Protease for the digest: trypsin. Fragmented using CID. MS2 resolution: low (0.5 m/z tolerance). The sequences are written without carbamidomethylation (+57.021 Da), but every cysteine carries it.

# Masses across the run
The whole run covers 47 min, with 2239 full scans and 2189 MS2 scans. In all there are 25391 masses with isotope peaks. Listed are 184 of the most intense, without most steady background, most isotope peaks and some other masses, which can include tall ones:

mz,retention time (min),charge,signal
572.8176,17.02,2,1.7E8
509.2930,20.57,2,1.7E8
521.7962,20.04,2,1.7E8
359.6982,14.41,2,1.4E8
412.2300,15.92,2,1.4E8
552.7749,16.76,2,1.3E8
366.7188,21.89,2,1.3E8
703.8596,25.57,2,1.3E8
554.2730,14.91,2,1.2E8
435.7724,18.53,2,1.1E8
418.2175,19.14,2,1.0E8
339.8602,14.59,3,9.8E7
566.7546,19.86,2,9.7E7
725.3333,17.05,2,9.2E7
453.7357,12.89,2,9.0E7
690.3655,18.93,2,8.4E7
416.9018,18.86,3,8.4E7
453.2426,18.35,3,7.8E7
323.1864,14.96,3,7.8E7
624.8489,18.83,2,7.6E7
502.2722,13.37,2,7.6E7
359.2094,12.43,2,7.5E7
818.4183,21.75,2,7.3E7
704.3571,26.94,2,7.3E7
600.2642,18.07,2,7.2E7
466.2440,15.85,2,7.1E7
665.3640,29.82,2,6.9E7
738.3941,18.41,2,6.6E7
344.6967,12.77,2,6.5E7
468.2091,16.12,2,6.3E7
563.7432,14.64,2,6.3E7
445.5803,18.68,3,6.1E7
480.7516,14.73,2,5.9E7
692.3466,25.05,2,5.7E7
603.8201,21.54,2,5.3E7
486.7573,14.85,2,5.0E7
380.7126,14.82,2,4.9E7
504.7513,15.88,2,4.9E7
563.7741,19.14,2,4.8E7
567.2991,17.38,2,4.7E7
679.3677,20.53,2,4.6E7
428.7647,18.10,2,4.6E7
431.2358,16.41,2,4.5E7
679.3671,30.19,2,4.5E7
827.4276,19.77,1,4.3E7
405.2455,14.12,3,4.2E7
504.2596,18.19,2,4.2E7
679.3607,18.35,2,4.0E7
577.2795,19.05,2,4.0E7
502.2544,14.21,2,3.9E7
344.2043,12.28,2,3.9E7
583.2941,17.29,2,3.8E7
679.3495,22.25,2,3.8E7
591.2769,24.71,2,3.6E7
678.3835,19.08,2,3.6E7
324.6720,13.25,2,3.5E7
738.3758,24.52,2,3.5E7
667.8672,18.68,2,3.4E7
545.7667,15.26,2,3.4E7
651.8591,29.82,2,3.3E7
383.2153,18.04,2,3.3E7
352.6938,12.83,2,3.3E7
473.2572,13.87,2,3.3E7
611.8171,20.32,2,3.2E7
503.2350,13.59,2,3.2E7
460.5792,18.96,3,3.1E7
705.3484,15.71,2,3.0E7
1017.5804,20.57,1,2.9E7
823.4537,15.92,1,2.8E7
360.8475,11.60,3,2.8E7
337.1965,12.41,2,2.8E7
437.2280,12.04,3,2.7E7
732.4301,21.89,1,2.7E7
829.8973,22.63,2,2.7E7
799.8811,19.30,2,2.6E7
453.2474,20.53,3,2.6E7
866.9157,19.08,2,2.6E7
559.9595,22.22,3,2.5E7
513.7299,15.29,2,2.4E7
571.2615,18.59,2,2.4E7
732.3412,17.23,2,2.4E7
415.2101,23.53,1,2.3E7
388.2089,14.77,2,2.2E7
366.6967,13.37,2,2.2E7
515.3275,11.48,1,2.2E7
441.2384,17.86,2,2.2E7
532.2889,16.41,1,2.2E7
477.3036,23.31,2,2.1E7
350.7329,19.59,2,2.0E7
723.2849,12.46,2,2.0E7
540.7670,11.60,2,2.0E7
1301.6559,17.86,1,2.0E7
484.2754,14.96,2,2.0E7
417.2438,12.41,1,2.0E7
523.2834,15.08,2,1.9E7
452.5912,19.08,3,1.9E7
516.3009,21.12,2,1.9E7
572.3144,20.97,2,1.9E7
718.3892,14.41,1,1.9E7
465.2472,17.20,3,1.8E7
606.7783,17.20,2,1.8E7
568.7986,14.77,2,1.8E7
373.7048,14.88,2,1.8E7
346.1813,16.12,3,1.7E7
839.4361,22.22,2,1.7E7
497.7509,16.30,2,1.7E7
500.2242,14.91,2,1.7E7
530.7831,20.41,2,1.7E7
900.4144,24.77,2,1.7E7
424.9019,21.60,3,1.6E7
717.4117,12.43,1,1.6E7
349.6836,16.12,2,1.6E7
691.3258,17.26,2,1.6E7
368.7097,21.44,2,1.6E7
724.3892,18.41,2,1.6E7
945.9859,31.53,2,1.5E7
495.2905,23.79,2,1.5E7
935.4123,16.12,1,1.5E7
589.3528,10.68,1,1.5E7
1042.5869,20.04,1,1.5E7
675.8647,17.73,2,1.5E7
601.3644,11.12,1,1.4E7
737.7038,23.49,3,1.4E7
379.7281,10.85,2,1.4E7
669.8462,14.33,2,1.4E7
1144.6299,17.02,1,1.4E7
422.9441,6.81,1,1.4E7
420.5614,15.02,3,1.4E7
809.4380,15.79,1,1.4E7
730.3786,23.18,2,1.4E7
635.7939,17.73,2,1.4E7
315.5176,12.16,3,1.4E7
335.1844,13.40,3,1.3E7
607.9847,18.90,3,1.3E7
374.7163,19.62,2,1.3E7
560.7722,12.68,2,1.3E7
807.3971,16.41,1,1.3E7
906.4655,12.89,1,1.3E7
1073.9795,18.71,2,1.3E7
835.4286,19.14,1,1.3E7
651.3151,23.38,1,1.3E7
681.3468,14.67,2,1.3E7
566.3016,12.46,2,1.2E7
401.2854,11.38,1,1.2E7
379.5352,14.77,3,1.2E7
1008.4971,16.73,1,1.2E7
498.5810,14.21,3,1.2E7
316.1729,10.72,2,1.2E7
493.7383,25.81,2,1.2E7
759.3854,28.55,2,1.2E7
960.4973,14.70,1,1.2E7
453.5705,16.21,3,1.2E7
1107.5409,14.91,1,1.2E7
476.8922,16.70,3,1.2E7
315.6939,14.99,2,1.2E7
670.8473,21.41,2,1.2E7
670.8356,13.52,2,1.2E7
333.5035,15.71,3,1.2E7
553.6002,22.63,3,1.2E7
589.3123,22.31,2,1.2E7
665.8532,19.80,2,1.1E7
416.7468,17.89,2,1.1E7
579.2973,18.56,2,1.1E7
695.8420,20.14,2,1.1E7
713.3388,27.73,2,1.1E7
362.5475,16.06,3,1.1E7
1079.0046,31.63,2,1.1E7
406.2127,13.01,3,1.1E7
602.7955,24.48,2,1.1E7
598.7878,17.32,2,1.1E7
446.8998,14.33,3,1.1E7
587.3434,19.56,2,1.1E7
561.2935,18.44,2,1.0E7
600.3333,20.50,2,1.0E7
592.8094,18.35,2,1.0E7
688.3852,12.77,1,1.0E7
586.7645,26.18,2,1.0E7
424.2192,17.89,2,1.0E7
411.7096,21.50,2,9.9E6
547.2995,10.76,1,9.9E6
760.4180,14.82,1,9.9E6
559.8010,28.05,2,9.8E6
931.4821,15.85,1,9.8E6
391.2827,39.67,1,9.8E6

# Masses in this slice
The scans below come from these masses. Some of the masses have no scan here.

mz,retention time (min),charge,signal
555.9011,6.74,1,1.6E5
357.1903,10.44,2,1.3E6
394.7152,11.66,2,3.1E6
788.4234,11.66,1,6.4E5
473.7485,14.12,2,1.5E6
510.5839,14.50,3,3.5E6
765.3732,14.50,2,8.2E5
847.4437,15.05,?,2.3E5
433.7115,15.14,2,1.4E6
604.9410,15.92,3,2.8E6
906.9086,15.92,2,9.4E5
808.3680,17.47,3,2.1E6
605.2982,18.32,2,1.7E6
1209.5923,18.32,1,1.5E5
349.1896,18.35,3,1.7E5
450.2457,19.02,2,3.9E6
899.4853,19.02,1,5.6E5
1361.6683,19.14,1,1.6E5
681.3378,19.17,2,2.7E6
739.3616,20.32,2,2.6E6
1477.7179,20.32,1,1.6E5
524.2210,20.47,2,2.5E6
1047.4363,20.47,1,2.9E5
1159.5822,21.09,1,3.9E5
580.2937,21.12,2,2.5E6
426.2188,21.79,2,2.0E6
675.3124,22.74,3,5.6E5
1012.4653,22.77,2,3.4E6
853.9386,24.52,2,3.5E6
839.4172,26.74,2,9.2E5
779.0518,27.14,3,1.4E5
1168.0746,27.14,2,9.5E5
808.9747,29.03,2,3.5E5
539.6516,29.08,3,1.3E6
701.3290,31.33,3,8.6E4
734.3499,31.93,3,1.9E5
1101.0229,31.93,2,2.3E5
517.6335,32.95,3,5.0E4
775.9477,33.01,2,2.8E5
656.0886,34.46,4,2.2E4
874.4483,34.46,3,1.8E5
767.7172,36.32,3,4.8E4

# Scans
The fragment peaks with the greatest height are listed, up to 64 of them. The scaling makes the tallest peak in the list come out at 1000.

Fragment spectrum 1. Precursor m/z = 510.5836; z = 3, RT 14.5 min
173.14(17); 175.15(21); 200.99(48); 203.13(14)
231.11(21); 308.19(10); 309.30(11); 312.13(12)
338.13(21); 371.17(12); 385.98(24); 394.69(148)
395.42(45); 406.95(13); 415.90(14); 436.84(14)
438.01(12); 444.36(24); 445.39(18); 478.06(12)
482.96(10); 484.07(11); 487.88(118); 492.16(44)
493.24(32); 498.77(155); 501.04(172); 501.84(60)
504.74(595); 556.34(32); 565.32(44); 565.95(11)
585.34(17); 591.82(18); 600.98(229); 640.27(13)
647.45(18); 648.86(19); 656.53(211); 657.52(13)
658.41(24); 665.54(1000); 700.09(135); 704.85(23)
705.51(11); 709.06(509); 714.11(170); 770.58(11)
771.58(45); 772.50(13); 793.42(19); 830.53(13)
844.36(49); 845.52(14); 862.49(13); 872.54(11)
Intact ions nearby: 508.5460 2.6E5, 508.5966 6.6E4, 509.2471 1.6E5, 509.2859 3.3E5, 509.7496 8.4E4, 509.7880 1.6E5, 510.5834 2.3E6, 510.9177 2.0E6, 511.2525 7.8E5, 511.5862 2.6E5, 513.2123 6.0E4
Fragment matches:
  200.99 b2
  501.04 y9²⁺
  504.74 prec-H2O³⁺
  556.34 y10-H2O²⁺
  565.32 y10²⁺
  600.98 y11²⁺
  656.53 y12-H2O²⁺
  658.41 b6
  665.54 y12²⁺
  700.09 y13-H2O²⁺ or y6
  709.06 y13²⁺
  771.58 y7
  772.50 y7 isotope
Rank 1: LSEAEQTADTLHSK (confidence 99%)

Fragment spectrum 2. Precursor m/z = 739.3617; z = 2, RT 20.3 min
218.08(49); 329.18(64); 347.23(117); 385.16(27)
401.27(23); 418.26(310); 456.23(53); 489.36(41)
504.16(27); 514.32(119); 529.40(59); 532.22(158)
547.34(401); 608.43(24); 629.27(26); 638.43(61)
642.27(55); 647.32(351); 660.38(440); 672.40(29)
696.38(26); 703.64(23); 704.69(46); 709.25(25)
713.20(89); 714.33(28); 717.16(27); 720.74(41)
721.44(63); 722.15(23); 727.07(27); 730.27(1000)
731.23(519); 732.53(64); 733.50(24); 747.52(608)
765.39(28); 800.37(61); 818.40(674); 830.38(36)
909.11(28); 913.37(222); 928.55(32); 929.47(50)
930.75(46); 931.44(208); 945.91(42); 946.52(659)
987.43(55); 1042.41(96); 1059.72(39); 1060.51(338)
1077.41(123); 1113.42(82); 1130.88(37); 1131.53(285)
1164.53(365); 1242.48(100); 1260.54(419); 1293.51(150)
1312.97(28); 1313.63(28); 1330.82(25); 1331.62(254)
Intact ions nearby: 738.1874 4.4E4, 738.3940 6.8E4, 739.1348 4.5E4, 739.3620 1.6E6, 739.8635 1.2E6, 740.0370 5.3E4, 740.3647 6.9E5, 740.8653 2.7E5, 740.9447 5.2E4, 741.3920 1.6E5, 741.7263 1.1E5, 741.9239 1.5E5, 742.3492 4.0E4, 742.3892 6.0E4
Fragment matches:
  218.08 y2
  329.18 y3-H2O
  347.23 y3
  418.26 y4
  504.16 a5
  514.32 b5-H2O
  532.22 b5
  547.34 y5
  647.32 y12²⁺
  660.38 y6
  713.20 b7-H2O
  730.27 prec-H2O²⁺
  747.52 y7
  818.40 y8
  913.37 b9-H2O
  928.55 y9-H2O
  929.47 y9-NH3
  931.44 b9
  946.52 y9
  1042.41 b10-H2O
  1060.51 b10
  1077.41 y10
  1113.42 b11-H2O
  1131.53 b11
  1164.53 y11
  1242.48 b12-H2O
  1260.54 b12
  1293.51 y12
  1313.63 b13-H2O
  1331.62 b13
Rank 1: AIESMQASLEAEAK (confidence 99%)

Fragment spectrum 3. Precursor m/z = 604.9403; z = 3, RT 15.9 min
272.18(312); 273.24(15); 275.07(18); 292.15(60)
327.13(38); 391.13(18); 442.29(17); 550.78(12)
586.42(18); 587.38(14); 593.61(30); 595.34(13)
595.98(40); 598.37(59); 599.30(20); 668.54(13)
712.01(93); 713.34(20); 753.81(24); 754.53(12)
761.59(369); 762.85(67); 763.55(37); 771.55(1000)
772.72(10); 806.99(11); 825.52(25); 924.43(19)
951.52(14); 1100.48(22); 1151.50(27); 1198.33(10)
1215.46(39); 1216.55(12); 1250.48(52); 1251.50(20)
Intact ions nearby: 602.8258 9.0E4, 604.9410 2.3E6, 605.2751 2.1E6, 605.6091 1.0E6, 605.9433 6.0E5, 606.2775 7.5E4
Fragment matches:
  272.18 y2
  292.15 b2
  598.37 y5
  712.01 y12²⁺
  713.34 y6
  761.59 y13²⁺
  771.55 b13²⁺
  825.52 y14²⁺
  1100.48 b9
  1215.46 b10
  1216.55 b10 isotope
Rank 1: YQVSIHENEDPNDPR (confidence 99%)

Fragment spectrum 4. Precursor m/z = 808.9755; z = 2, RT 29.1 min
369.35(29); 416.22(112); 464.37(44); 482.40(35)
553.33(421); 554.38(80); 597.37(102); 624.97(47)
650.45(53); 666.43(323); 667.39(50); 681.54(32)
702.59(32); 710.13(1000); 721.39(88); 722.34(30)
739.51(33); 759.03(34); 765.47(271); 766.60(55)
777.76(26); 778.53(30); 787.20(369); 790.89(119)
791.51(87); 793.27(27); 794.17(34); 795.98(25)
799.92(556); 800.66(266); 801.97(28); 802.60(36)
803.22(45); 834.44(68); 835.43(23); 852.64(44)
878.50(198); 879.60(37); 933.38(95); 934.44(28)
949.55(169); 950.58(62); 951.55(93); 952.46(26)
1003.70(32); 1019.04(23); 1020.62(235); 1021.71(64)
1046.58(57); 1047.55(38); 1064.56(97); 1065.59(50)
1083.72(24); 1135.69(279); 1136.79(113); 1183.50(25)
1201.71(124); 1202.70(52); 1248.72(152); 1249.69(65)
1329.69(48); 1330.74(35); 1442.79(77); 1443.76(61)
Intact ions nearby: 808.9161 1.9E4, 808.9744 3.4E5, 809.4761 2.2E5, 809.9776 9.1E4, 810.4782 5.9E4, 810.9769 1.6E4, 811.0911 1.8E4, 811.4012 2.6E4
Fragment matches:
  369.35 b4
  416.22 y3
  464.37 b5-H2O
  482.40 b5
  553.33 y4
  554.38 y4 isotope
  597.37 b6
  624.97 y11²⁺
  650.45 b7-H2O
  666.43 y5
  667.39 y5 isotope
  681.54 y12²⁺
  710.13 y13²⁺
  721.39 b8-H2O
  722.34 b8-H2O isotope
  739.51 b8
  765.47 y6
  766.60 y6 isotope
  799.92 prec-H2O²⁺
  834.44 b9-H2O
  835.43 b9-H2O isotope
  878.50 y7
  879.60 y7 isotope
  933.38 b10-H2O
  934.44 b10-H2O isotope
  949.55 y8
  950.58 y8 isotope
  951.55 b10
  952.46 b10 isotope
  1020.62 y9
  1021.71 y9 isotope
  1046.58 b11-H2O
  1047.55 b11-H2O isotope
  1064.56 b11
  1065.59 b11 isotope
  1135.69 y10
  1136.79 y10 isotope
  1201.71 b12
  1202.70 b12 isotope
  1248.72 y11
  1249.69 y11 isotope
  1329.69 b13
  1330.74 b13 isotope
  1442.79 b14
  1443.76 b14 isotope
Rank 1: TPGLIDAALVLHQLR (confidence 99%)

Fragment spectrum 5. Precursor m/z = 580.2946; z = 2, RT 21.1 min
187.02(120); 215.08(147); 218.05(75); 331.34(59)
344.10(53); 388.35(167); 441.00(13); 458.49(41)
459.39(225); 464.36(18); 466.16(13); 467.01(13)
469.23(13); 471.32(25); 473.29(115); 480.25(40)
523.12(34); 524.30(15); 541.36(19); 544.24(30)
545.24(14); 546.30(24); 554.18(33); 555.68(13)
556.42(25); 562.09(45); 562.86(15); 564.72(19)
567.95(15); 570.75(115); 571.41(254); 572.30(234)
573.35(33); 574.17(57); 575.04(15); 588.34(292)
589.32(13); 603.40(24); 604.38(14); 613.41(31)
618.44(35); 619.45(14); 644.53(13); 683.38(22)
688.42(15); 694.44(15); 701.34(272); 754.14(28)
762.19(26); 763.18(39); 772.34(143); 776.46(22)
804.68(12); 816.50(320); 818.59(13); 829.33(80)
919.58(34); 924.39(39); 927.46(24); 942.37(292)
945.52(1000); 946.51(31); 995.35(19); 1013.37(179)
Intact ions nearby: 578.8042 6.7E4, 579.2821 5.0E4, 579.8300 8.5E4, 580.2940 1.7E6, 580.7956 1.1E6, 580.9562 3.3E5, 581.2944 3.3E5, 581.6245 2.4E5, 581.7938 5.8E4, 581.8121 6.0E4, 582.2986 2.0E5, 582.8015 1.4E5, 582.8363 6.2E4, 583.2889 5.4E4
Fragment matches:
  187.02 a2
  215.08 b2
  218.05 y2
  331.34 y3
  344.10 b3
  388.35 y4
  459.39 y5
  473.29 y9²⁺
  544.24 a5
  554.18 b5-H2O
  571.41 prec-H2O²⁺
  588.34 y6
  589.32 y6 isotope
  701.34 b6 or y7
  772.34 b7
  816.50 y8
  829.33 b8
  924.39 b9-H2O
  927.46 y9-H2O
  942.37 b9
  945.52 y9
  946.51 y9 isotope
  1013.37 b10
Rank 1: DVEDLEAGLAK (confidence 99%)

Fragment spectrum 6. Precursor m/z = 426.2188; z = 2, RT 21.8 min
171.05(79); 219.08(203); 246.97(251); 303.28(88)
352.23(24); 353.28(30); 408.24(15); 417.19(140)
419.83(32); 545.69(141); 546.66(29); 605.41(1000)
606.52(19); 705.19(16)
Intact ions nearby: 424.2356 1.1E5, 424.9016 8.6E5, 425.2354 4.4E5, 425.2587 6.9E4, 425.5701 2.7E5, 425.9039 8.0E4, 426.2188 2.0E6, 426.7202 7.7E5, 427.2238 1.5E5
Fragment matches:
  219.08 a2
  246.97 b2
  303.28 y5²⁺
  417.19 prec-H2O²⁺
  605.41 y5
  606.52 y5 isotope
  705.19 b6
Rank 1: DMPTFIK (confidence 55%)

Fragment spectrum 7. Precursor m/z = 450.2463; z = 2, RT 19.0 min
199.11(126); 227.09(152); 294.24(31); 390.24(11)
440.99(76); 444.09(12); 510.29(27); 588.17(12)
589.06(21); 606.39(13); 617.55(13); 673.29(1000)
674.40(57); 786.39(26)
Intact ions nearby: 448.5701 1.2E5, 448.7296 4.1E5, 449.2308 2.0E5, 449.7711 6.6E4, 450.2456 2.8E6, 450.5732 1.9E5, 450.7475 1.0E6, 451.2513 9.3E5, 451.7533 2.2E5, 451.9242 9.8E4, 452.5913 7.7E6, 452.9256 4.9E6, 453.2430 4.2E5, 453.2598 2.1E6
Fragment matches:
  199.11 a2
  227.09 b2
  294.24 y2
  390.24 b3
  510.29 y4
  606.39 b5
  673.29 y5
  674.40 y5 isotope
  786.39 y6
Rank 1: IIYSEFK (confidence 98%)

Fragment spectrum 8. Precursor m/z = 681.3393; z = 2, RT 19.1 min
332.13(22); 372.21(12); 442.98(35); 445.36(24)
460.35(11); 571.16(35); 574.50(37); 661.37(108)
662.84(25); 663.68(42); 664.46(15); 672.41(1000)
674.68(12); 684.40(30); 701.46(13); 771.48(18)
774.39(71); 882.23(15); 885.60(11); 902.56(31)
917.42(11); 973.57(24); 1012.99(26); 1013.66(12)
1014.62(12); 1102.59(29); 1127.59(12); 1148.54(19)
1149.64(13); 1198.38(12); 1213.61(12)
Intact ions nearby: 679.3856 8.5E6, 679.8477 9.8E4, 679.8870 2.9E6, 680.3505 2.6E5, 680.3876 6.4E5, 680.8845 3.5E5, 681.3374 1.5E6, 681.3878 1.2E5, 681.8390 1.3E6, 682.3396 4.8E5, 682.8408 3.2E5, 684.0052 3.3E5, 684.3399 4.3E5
Fragment matches:
  332.13 y3
  442.98 y8-H2O²⁺
  445.36 y4
  571.16 b5-NH3
  574.50 y5
  661.37 y6
  672.41 prec-H2O²⁺
  684.40 b6-NH3
  774.39 y7
  902.56 y8
  917.42 b8
  973.57 y9
  1102.59 y10
  1127.59 b10-NH3
Rank 1: QMEAQLSELNAK (confidence 99%)

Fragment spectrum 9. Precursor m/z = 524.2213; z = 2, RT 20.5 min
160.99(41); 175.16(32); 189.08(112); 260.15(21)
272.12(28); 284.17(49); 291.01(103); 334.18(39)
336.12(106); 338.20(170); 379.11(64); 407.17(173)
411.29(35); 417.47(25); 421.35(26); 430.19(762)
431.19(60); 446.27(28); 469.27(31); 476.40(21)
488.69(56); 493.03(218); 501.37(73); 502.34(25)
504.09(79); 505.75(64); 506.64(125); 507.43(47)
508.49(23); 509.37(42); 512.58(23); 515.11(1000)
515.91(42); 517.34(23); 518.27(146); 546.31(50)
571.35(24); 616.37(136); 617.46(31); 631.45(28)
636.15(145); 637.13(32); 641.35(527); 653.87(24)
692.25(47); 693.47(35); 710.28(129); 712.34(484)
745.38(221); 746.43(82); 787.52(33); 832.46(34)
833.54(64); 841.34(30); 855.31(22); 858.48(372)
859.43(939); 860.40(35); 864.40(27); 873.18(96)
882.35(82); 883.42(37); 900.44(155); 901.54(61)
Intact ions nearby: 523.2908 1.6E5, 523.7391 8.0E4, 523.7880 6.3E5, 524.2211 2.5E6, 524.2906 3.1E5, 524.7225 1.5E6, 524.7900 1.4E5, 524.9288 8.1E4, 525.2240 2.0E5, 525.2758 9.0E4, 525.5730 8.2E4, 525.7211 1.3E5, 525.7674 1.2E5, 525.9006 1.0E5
Fragment matches:
  160.99 a2
  175.16 y1
  189.08 b2
  336.12 b3
  338.20 y2
  407.17 b4
  430.19 y7²⁺
  469.27 y3
  515.11 prec-H2O²⁺
  641.35 y5
  692.25 b7-H2O
  710.28 b7
  712.34 y6
  841.34 y7-H2O
  855.31 b8-H2O
  859.43 y7
  860.40 y7 isotope
Rank 1: GMFADGMYR (confidence 98%)

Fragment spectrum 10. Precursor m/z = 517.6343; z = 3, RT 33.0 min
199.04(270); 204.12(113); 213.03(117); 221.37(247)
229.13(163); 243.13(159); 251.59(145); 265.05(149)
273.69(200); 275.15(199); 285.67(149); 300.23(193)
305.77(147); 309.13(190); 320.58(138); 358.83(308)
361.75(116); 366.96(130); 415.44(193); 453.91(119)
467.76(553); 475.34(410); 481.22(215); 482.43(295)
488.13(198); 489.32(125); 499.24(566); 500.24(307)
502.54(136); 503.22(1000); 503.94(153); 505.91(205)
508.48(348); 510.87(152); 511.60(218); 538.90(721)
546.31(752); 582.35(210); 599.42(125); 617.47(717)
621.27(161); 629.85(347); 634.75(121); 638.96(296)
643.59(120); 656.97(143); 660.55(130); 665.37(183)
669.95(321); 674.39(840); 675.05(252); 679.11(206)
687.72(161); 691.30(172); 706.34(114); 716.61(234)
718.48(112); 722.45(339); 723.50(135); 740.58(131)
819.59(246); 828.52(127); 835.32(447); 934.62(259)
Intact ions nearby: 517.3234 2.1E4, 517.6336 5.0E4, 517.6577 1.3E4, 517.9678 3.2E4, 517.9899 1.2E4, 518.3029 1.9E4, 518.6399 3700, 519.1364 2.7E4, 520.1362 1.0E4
Fragment matches:
  204.12 y2
  213.03 b2
  275.15 y3
  358.83 y8²⁺
  415.44 y9²⁺
  467.76 b8²⁺
  475.34 y5
  503.22 b9²⁺
  538.90 b10²⁺
  546.31 y6
  582.35 b11²⁺
  617.47 y7
  629.85 b12-H2O²⁺
  638.96 b12²⁺
  669.95 y13²⁺
  674.39 b13²⁺
  716.61 y8
  722.45 b6
  723.50 b6 isotope
  934.62 b8
Rank 1: VIQYFALVAASLAGK (confidence 99%)

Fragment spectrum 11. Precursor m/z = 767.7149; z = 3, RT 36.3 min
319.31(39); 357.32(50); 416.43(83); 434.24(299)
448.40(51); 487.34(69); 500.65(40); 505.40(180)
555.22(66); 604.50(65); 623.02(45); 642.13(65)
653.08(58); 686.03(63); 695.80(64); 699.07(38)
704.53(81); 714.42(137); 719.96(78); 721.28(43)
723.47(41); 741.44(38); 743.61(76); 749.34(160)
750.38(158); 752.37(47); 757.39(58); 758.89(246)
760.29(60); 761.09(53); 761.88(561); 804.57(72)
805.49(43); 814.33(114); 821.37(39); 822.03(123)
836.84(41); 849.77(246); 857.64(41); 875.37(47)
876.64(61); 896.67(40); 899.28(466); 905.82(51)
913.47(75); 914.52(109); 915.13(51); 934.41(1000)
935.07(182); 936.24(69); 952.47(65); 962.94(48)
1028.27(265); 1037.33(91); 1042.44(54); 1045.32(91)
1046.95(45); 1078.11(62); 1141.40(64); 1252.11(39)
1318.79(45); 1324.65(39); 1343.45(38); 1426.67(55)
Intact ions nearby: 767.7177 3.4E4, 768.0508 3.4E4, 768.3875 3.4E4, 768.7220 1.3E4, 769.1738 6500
Fragment matches: no assignments
Rank 1: unidentified

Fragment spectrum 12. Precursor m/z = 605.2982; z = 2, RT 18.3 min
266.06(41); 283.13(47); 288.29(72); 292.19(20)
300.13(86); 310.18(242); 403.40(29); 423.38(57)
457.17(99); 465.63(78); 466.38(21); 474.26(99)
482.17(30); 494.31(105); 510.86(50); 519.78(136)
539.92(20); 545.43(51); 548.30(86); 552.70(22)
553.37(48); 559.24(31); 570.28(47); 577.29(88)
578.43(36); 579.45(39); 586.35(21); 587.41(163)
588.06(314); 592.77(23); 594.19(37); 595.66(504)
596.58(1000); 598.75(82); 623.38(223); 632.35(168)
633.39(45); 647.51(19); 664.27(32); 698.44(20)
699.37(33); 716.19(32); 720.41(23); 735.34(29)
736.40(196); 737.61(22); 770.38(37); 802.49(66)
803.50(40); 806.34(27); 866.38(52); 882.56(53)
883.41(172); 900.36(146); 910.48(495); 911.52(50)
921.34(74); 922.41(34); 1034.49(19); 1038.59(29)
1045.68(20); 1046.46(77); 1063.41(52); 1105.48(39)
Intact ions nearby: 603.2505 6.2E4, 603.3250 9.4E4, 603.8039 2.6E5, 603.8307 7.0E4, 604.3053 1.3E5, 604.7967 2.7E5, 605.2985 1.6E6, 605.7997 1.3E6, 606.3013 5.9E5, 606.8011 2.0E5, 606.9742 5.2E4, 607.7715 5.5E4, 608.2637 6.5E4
Fragment matches:
  288.29 y2
  403.40 y3
  474.26 y4
  545.43 y5
  559.24 b5-H2O
  577.29 b5
  578.43 b5 isotope
  595.66 prec-H2O²⁺
  632.35 y6
  633.39 y6 isotope
  664.27 b6
  735.34 b7
  802.49 y8
  803.50 y8 isotope
  806.34 b8
  921.34 b9
  922.41 b9 isotope
  1034.49 b10
Rank 1: YDQGLSAADIR at M+1 (confidence 99%)

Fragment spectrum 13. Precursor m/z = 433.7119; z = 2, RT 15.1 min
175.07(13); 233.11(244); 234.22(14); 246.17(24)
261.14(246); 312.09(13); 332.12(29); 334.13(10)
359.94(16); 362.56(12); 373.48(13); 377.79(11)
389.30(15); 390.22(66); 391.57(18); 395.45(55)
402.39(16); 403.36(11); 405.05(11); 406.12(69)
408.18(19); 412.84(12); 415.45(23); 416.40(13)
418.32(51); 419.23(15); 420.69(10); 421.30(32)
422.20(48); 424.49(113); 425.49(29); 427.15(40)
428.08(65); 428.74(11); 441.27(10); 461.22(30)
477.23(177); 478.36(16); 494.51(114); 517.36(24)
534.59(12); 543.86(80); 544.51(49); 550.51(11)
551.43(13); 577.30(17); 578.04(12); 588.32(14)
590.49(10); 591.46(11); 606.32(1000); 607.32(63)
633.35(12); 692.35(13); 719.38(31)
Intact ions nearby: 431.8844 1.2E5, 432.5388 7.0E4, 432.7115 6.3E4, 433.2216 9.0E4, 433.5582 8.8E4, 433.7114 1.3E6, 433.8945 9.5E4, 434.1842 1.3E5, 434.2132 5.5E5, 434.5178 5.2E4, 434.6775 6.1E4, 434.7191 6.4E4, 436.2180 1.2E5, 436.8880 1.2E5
Fragment matches:
  233.11 a2
  246.17 y2
  261.14 b2
  390.22 b3
  406.12 y3
  424.49 prec-H2O²⁺
  461.22 b4
  477.23 y4
  478.36 y4 isotope
  606.32 y5
  607.32 y5 isotope
  719.38 y6
Rank 1: FLEACAR (confidence 99%)

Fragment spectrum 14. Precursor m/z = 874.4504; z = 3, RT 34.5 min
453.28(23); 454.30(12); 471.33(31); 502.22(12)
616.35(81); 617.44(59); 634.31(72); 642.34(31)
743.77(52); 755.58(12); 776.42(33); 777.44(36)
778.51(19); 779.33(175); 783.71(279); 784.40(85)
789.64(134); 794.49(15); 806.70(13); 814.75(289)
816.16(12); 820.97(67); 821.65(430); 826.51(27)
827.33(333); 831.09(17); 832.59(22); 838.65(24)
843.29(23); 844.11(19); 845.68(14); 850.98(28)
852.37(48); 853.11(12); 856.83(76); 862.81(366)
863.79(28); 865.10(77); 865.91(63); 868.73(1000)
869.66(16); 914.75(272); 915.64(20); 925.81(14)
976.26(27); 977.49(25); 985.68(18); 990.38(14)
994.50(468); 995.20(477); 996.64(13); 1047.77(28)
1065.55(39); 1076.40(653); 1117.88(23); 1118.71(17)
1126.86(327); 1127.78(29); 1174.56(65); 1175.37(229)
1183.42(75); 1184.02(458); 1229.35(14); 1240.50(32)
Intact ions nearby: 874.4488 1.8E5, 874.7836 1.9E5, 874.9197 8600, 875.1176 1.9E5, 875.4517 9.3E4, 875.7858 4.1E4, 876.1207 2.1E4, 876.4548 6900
Fragment matches:
  453.28 b5-H2O
  471.33 b5
  616.35 b6-H2O
  634.31 b6
  642.34 y6
  776.42 b7-H2O
  779.33 y15²⁺
  789.64 y22³⁺
  814.75 y16²⁺
  826.51 y8
  827.33 y23³⁺
  868.73 prec-H2O³⁺
  914.75 y18²⁺
  994.50 b9 or y19²⁺
  1065.55 b10
  1076.40 y20²⁺
  1126.86 y21²⁺
  1184.02 y22²⁺
Rank 1: AAINTYCSLAACVLTSVAISSALHK (confidence 99%)

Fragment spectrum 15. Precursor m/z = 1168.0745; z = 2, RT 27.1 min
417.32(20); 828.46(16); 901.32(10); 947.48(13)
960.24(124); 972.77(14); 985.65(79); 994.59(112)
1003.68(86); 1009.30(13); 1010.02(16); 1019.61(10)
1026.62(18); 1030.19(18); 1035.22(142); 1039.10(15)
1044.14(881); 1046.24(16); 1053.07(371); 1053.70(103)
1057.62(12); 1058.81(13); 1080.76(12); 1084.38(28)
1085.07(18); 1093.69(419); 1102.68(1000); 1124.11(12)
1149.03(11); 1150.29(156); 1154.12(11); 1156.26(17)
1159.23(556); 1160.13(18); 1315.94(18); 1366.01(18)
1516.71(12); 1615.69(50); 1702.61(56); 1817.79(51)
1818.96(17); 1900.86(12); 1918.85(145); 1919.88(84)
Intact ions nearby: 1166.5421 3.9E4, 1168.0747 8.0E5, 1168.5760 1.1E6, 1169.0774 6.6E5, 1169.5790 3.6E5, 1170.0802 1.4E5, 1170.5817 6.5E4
Fragment matches:
  960.24 b17²⁺
  994.59 b18-H2O²⁺
  1003.68 b18²⁺
  1044.14 b19-H2O²⁺
  1053.07 b19²⁺ or y19-H2O²⁺
  1093.69 b20-H2O²⁺
  1102.68 b20²⁺
  1150.29 b10
  1159.23 prec-H2O²⁺
  1615.69 b14
  1702.61 b15
  1817.79 b16
  1818.96 b16 isotope
  1918.85 b17
  1919.88 b17 isotope
Rank 1: VLYDAELSQMQTHVSDTSVVL (confidence 99%)

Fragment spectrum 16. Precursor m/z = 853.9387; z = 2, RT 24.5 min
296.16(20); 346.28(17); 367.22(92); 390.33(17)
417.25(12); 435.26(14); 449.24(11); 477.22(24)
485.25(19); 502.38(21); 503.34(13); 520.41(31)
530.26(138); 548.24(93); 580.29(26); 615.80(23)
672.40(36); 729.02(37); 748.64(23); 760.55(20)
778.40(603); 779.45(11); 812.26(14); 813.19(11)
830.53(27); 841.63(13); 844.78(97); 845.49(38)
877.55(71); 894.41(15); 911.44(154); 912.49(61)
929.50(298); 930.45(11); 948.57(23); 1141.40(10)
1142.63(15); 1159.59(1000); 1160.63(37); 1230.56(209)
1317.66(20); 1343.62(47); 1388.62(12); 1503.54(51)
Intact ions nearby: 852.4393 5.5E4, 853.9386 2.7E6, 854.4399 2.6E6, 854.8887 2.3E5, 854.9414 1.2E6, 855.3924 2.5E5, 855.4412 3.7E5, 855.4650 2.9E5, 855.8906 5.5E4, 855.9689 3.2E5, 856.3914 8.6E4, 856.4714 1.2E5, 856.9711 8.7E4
Fragment matches:
  477.22 b4
  530.26 b5-H2O
  548.24 b5
  580.29 y12²⁺
  615.80 y13²⁺
  672.40 y14²⁺
  729.02 y15²⁺
  760.55 y8-H2O
  778.40 y8
  779.45 y8 isotope
  830.53 b8
  844.78 prec-H2O²⁺
  877.55 y9
  911.44 b9-H2O
  929.50 b9
  948.57 y10
  1159.59 y12
  1160.63 y12 isotope
  1230.56 y13
  1317.66 b13
  1343.62 y14
  1388.62 b14
  1503.54 b15
Rank 1: YSILAPNAVPSGFADGK (confidence 99%)

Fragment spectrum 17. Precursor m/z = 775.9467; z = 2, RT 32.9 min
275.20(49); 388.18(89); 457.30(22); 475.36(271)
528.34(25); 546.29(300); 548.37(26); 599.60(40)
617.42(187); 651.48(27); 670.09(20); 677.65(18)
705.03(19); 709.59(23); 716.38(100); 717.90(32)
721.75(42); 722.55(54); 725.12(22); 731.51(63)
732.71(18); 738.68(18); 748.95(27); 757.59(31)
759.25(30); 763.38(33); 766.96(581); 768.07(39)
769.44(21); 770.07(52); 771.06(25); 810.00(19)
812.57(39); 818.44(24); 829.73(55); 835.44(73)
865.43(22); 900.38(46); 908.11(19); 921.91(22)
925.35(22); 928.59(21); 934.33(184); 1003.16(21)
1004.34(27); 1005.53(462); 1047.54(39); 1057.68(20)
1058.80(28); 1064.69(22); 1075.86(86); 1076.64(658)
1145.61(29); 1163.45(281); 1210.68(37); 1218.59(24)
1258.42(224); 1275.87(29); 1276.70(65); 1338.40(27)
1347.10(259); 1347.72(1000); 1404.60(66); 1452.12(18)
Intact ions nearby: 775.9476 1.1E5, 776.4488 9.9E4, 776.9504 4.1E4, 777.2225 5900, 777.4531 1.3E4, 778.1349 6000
Same neutral mass as scan 10, at another charge and at about the same time. Recurring here: scan 10's b6, b8, y3, y5, y6, y7, y8 and y13²⁺.
Fragment matches:
  275.20 y3
  388.18 y4
  457.30 y5-H2O
  475.36 y5
  528.34 y6-H2O
  546.29 y6
  617.42 y7
  651.48 b5
  670.09 y13²⁺
  716.38 y8
  722.55 b6
  766.96 prec-H2O²⁺
  812.57 y9-NH3
  818.44 b7-NH3
  835.44 b7
  900.38 y10
  934.33 b8
  1005.53 b9
  1047.54 y11
  1076.64 b10
  1145.61 b11-H2O
  1163.45 b11
  1210.68 y12
  1276.70 b12
  1347.72 b13
  1404.60 b14
Rank 1: VIQYFALVAASLAGK (confidence 99%)

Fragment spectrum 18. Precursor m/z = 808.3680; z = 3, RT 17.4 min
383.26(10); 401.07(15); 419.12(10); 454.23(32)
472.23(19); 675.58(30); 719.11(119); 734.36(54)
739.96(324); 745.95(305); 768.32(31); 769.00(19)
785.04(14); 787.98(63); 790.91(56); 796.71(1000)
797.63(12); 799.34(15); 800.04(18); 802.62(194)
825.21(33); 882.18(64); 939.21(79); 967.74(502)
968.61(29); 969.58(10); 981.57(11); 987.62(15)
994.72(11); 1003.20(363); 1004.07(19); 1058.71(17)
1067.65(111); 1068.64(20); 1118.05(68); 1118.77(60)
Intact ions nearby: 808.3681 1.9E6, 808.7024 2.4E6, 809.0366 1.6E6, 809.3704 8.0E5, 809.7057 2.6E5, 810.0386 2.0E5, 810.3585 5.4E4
Fragment matches: no assignments
Rank 1: none found

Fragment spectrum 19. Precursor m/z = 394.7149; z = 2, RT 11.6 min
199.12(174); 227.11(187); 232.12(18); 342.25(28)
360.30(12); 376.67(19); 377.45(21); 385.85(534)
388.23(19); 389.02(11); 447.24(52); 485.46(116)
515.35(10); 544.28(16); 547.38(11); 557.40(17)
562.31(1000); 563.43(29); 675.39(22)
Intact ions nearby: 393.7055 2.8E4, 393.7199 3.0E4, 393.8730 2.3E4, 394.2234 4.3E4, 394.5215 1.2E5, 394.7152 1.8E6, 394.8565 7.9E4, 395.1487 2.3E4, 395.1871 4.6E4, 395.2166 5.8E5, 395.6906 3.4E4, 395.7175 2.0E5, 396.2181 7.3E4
Fragment matches:
  199.12 a2
  227.11 b2
  385.85 prec-H2O²⁺
  447.24 y4
  544.28 y5-H2O
  562.31 y5
  563.43 y5 isotope
  675.39 y6
Rank 1: LIDSQGR (confidence 99%)

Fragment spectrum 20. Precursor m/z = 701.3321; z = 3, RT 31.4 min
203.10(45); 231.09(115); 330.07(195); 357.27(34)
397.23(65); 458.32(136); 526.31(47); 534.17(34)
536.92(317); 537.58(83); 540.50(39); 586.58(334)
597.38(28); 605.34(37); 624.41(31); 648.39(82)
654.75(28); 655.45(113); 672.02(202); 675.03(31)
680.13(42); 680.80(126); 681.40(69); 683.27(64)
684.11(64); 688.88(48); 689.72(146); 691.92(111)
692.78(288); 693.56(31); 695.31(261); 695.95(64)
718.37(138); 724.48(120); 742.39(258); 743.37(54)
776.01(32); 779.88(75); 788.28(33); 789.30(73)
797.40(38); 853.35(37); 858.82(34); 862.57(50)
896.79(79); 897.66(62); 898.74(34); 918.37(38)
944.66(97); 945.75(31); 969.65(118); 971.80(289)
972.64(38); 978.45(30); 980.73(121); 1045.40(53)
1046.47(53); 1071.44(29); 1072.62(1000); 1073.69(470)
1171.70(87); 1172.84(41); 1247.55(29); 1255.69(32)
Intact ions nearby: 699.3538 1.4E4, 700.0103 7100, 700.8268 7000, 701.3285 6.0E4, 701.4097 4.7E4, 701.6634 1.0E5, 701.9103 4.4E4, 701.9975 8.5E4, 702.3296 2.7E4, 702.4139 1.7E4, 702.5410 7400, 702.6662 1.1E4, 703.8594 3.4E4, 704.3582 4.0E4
Fragment matches: no assignments
Rank 1: unknown

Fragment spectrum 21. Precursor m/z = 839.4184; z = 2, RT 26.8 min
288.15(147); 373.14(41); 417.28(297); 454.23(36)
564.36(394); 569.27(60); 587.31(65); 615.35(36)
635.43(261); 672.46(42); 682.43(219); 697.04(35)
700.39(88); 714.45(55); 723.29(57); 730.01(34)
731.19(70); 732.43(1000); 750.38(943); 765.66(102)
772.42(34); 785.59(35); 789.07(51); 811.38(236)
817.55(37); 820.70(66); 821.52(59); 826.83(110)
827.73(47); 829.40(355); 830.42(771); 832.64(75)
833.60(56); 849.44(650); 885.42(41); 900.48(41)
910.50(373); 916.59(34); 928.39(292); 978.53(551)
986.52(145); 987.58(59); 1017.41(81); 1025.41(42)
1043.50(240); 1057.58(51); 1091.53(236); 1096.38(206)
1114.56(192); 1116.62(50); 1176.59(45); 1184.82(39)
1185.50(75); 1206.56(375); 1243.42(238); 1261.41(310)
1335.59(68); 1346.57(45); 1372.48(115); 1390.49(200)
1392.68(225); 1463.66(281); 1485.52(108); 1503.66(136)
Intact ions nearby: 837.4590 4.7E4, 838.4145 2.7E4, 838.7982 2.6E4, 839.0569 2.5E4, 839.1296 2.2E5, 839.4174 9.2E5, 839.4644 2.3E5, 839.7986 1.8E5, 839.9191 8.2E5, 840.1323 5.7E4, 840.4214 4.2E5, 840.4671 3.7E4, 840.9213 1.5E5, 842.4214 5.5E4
Fragment matches: no assignments
Rank 1: no peptide assigned

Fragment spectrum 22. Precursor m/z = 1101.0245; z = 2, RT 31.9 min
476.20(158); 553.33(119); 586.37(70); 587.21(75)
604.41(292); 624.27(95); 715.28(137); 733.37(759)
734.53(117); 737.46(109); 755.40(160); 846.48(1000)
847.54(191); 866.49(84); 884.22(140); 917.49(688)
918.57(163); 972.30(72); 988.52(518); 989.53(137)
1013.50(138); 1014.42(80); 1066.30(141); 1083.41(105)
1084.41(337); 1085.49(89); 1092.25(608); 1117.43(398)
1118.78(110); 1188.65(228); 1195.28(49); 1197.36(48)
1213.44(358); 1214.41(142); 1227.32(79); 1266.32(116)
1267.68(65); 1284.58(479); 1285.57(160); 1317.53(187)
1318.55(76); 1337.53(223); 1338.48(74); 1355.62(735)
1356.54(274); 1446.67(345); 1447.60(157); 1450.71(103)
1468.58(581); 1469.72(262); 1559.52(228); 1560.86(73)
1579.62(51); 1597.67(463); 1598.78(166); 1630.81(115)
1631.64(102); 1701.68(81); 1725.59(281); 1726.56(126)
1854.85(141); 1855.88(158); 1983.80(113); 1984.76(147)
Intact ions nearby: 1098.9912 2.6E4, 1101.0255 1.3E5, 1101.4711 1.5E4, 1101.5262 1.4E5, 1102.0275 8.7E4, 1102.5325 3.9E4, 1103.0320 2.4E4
Fragment matches:
  476.20 y4
  553.33 b5-H2O
  587.21 y5-NH3
  604.41 y5
  624.27 b6-H2O
  733.37 y6
  734.53 y6 isotope
  737.46 b7-H2O
  755.40 b7
  846.48 y7
  847.54 y7 isotope
  866.49 b8-H2O
  884.22 b8
  917.49 y8
  918.57 y8 isotope
  972.30 y18²⁺
  988.52 y9
  989.53 y9 isotope
  1013.50 b9
  1014.42 b9 isotope
  1084.41 b10
  1085.49 b10 isotope
  1092.25 prec-H2O²⁺
  1117.43 y10
  1188.65 y11
  1213.44 b11
  1214.41 b11 isotope
  1267.68 b12-NH3
  1284.58 b12
  1285.57 b12 isotope
  1317.53 y12
  1318.55 y12 isotope
  1337.53 b13-H2O
  1355.62 b13
  1356.54 b13 isotope
  1446.67 y13
  1447.60 y13 isotope
  1450.71 b14-H2O
  1468.58 b14
  1469.72 b14 isotope
  1559.52 y14
  1579.62 b15-H2O
  1597.67 b15
  1598.78 b15 isotope
  1630.81 y15
  1631.64 y15 isotope
  1701.68 y16
  1725.59 b16
  1726.56 b16 isotope
  1854.85 b17
  1855.88 b17 isotope
  1983.80 b18
  1984.76 b18 isotope
Rank 1: EELQAALEEAEAALEQEEAK (confidence 99%)

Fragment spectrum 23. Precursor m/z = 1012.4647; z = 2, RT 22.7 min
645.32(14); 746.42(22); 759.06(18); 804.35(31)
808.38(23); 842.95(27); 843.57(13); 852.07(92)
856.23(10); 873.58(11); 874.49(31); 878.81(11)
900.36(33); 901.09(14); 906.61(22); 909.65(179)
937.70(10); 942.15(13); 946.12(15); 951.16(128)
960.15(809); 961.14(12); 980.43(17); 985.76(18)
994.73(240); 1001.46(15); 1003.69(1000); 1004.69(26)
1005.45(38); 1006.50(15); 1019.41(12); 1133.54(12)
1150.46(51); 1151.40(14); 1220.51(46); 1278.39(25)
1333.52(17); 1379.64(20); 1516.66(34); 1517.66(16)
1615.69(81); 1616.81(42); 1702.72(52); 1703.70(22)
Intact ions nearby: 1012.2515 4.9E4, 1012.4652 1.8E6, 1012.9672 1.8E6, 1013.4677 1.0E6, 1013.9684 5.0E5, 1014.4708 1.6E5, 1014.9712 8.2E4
Compared with scan 15, the neutral mass is about 311.22 Da lighter. Recurring here: scan 15's b10, b14, b15 and b17²⁺.
Fragment matches:
  746.42 y7
  804.35 b7
  808.38 b14²⁺
  852.07 b15²⁺
  874.49 y8
  906.61 y16²⁺
  909.65 b16²⁺
  951.16 b17-H2O²⁺
  960.15 b17²⁺
  1001.46 b9-H2O
  1003.69 prec-H2O²⁺
  1005.45 y9
  1006.50 y9 isotope
  1019.41 b9
  1150.46 b10
  1151.40 b10 isotope
  1220.51 y11
  1379.64 b12
  1615.69 b14
  1616.81 b14 isotope
  1702.72 b15
  1703.70 b15 isotope
Rank 1: VLYDAELSQMQTHVSDTS (confidence 99%)

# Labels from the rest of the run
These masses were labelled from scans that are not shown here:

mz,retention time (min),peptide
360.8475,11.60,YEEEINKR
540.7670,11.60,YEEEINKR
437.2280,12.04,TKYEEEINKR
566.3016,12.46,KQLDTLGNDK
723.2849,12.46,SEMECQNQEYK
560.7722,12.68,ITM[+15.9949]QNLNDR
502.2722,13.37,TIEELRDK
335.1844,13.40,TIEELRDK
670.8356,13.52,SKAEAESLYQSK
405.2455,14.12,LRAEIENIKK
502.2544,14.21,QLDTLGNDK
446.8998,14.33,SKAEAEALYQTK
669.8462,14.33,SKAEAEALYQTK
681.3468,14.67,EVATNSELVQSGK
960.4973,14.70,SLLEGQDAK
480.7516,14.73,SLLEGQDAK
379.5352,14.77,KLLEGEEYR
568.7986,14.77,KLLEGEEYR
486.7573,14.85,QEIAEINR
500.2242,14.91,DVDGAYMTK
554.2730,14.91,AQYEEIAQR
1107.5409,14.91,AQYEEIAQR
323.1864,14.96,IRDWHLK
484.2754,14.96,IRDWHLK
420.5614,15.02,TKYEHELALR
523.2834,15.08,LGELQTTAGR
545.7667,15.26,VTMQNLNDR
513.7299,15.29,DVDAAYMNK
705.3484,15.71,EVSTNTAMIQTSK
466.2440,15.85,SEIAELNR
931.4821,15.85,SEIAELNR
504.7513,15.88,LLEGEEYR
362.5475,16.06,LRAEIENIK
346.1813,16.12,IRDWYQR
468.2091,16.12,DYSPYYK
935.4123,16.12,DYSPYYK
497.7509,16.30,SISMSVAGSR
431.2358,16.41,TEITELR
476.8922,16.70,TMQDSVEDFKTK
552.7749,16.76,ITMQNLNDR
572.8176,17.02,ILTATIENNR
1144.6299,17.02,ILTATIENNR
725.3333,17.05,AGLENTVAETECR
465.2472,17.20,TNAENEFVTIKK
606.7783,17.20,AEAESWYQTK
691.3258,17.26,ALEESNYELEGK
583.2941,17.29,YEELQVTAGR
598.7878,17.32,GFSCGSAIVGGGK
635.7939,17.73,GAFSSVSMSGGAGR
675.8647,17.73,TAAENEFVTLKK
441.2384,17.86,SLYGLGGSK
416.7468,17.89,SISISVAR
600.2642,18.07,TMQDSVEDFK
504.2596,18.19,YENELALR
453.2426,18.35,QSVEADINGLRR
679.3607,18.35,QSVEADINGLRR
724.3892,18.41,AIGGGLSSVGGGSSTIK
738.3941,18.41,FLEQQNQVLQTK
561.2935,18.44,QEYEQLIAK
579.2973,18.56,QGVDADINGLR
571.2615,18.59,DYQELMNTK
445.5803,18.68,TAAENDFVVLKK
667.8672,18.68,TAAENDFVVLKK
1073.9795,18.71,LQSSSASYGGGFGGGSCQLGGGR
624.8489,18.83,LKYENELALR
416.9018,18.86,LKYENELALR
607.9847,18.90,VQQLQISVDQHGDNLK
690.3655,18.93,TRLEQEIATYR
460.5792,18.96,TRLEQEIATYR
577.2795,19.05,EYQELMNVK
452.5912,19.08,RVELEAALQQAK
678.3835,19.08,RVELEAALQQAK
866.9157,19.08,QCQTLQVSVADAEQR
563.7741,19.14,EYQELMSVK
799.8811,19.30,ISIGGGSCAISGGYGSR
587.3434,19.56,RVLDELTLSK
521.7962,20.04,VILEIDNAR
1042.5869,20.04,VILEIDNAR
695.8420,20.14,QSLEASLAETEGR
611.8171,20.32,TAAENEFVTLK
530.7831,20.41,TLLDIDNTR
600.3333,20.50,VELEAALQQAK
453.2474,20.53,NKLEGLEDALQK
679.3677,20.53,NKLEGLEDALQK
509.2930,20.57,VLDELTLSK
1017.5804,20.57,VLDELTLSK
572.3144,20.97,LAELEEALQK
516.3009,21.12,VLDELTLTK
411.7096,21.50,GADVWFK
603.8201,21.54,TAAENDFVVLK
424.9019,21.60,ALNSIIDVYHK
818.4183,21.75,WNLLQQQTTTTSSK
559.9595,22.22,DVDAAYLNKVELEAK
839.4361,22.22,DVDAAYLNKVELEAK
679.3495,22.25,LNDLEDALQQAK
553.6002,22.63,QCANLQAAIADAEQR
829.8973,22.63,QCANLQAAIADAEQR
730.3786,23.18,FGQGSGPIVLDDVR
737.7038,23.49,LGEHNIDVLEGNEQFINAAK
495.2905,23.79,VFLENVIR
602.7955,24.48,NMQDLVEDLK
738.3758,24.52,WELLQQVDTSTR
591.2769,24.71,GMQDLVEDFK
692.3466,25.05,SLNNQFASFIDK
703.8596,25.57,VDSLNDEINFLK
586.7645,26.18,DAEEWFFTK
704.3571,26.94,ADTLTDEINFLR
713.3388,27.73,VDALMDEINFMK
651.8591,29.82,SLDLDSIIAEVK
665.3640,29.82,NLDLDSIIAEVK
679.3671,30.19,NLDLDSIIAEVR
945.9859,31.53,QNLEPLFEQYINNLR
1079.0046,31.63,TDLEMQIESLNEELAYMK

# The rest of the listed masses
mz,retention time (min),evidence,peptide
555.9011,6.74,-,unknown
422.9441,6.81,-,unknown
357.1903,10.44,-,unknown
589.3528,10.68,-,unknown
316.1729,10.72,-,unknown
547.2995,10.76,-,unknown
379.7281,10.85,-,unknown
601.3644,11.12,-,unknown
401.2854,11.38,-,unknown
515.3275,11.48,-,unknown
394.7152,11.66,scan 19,LIDSQGR
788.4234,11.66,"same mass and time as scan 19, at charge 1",LIDSQGR
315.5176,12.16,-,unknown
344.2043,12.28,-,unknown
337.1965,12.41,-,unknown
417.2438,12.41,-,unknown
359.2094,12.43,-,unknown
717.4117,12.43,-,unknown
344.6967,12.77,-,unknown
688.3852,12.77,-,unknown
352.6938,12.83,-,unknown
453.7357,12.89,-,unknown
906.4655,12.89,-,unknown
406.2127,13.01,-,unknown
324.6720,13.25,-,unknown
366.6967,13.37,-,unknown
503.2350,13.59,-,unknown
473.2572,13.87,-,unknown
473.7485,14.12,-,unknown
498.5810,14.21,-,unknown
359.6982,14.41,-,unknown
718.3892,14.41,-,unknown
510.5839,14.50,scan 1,LSEAEQTADTLHSK
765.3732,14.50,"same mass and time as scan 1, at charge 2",LSEAEQTADTLHSK
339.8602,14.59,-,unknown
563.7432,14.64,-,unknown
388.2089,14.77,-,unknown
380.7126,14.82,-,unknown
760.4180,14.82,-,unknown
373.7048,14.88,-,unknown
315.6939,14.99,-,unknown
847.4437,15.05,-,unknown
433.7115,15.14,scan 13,FLEACAR
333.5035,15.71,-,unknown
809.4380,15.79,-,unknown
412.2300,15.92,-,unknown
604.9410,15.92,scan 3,YQVSIHENEDPNDPR
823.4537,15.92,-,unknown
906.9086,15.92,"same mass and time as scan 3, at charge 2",YQVSIHENEDPNDPR
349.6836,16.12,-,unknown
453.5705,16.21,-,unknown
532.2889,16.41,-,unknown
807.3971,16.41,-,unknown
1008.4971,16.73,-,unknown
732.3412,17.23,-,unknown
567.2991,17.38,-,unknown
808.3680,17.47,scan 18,unknown
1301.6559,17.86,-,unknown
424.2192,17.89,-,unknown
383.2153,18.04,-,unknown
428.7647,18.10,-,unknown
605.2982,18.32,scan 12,YDQGLSAADIR at M+1
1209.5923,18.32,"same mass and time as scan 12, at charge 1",YDQGLSAADIR at M+1
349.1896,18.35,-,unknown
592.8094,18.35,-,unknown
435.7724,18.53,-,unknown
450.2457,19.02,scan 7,IIYSEFK
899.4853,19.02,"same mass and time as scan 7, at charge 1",IIYSEFK
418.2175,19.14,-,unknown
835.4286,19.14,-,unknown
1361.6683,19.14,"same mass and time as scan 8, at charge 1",QMEAQLSELNAK
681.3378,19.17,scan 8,QMEAQLSELNAK
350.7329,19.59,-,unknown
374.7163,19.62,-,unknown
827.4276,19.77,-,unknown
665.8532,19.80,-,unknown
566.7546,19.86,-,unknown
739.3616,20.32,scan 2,AIESMQASLEAEAK
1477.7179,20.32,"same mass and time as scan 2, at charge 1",AIESMQASLEAEAK
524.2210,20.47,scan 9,GMFADGMYR
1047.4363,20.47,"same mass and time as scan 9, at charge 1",GMFADGMYR
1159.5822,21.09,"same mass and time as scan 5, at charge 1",DVEDLEAGLAK
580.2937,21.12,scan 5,DVEDLEAGLAK
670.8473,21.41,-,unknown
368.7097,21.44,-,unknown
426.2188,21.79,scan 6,DMPTFIK (uncertain)
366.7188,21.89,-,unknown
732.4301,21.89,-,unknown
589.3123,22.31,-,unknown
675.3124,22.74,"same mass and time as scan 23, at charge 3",VLYDAELSQMQTHVSDTS
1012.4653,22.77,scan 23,VLYDAELSQMQTHVSDTS
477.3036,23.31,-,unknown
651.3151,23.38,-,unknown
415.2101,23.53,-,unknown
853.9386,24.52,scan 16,YSILAPNAVPSGFADGK
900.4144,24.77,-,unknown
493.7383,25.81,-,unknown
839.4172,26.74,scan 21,unknown
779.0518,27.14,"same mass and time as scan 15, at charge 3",VLYDAELSQMQTHVSDTSVVL
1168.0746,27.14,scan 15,VLYDAELSQMQTHVSDTSVVL
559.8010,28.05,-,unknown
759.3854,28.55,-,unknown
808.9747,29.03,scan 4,TPGLIDAALVLHQLR
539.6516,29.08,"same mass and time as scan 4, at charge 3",TPGLIDAALVLHQLR
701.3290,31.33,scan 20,unknown
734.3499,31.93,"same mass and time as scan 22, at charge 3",EELQAALEEAEAALEQEEAK
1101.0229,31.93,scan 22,EELQAALEEAEAALEQEEAK
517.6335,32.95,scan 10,VIQYFALVAASLAGK
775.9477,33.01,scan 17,VIQYFALVAASLAGK
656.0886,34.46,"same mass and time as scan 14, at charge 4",AAINTYCSLAACVLTSVAISSALHK
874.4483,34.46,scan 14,AAINTYCSLAACVLTSVAISSALHK
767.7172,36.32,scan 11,unknown
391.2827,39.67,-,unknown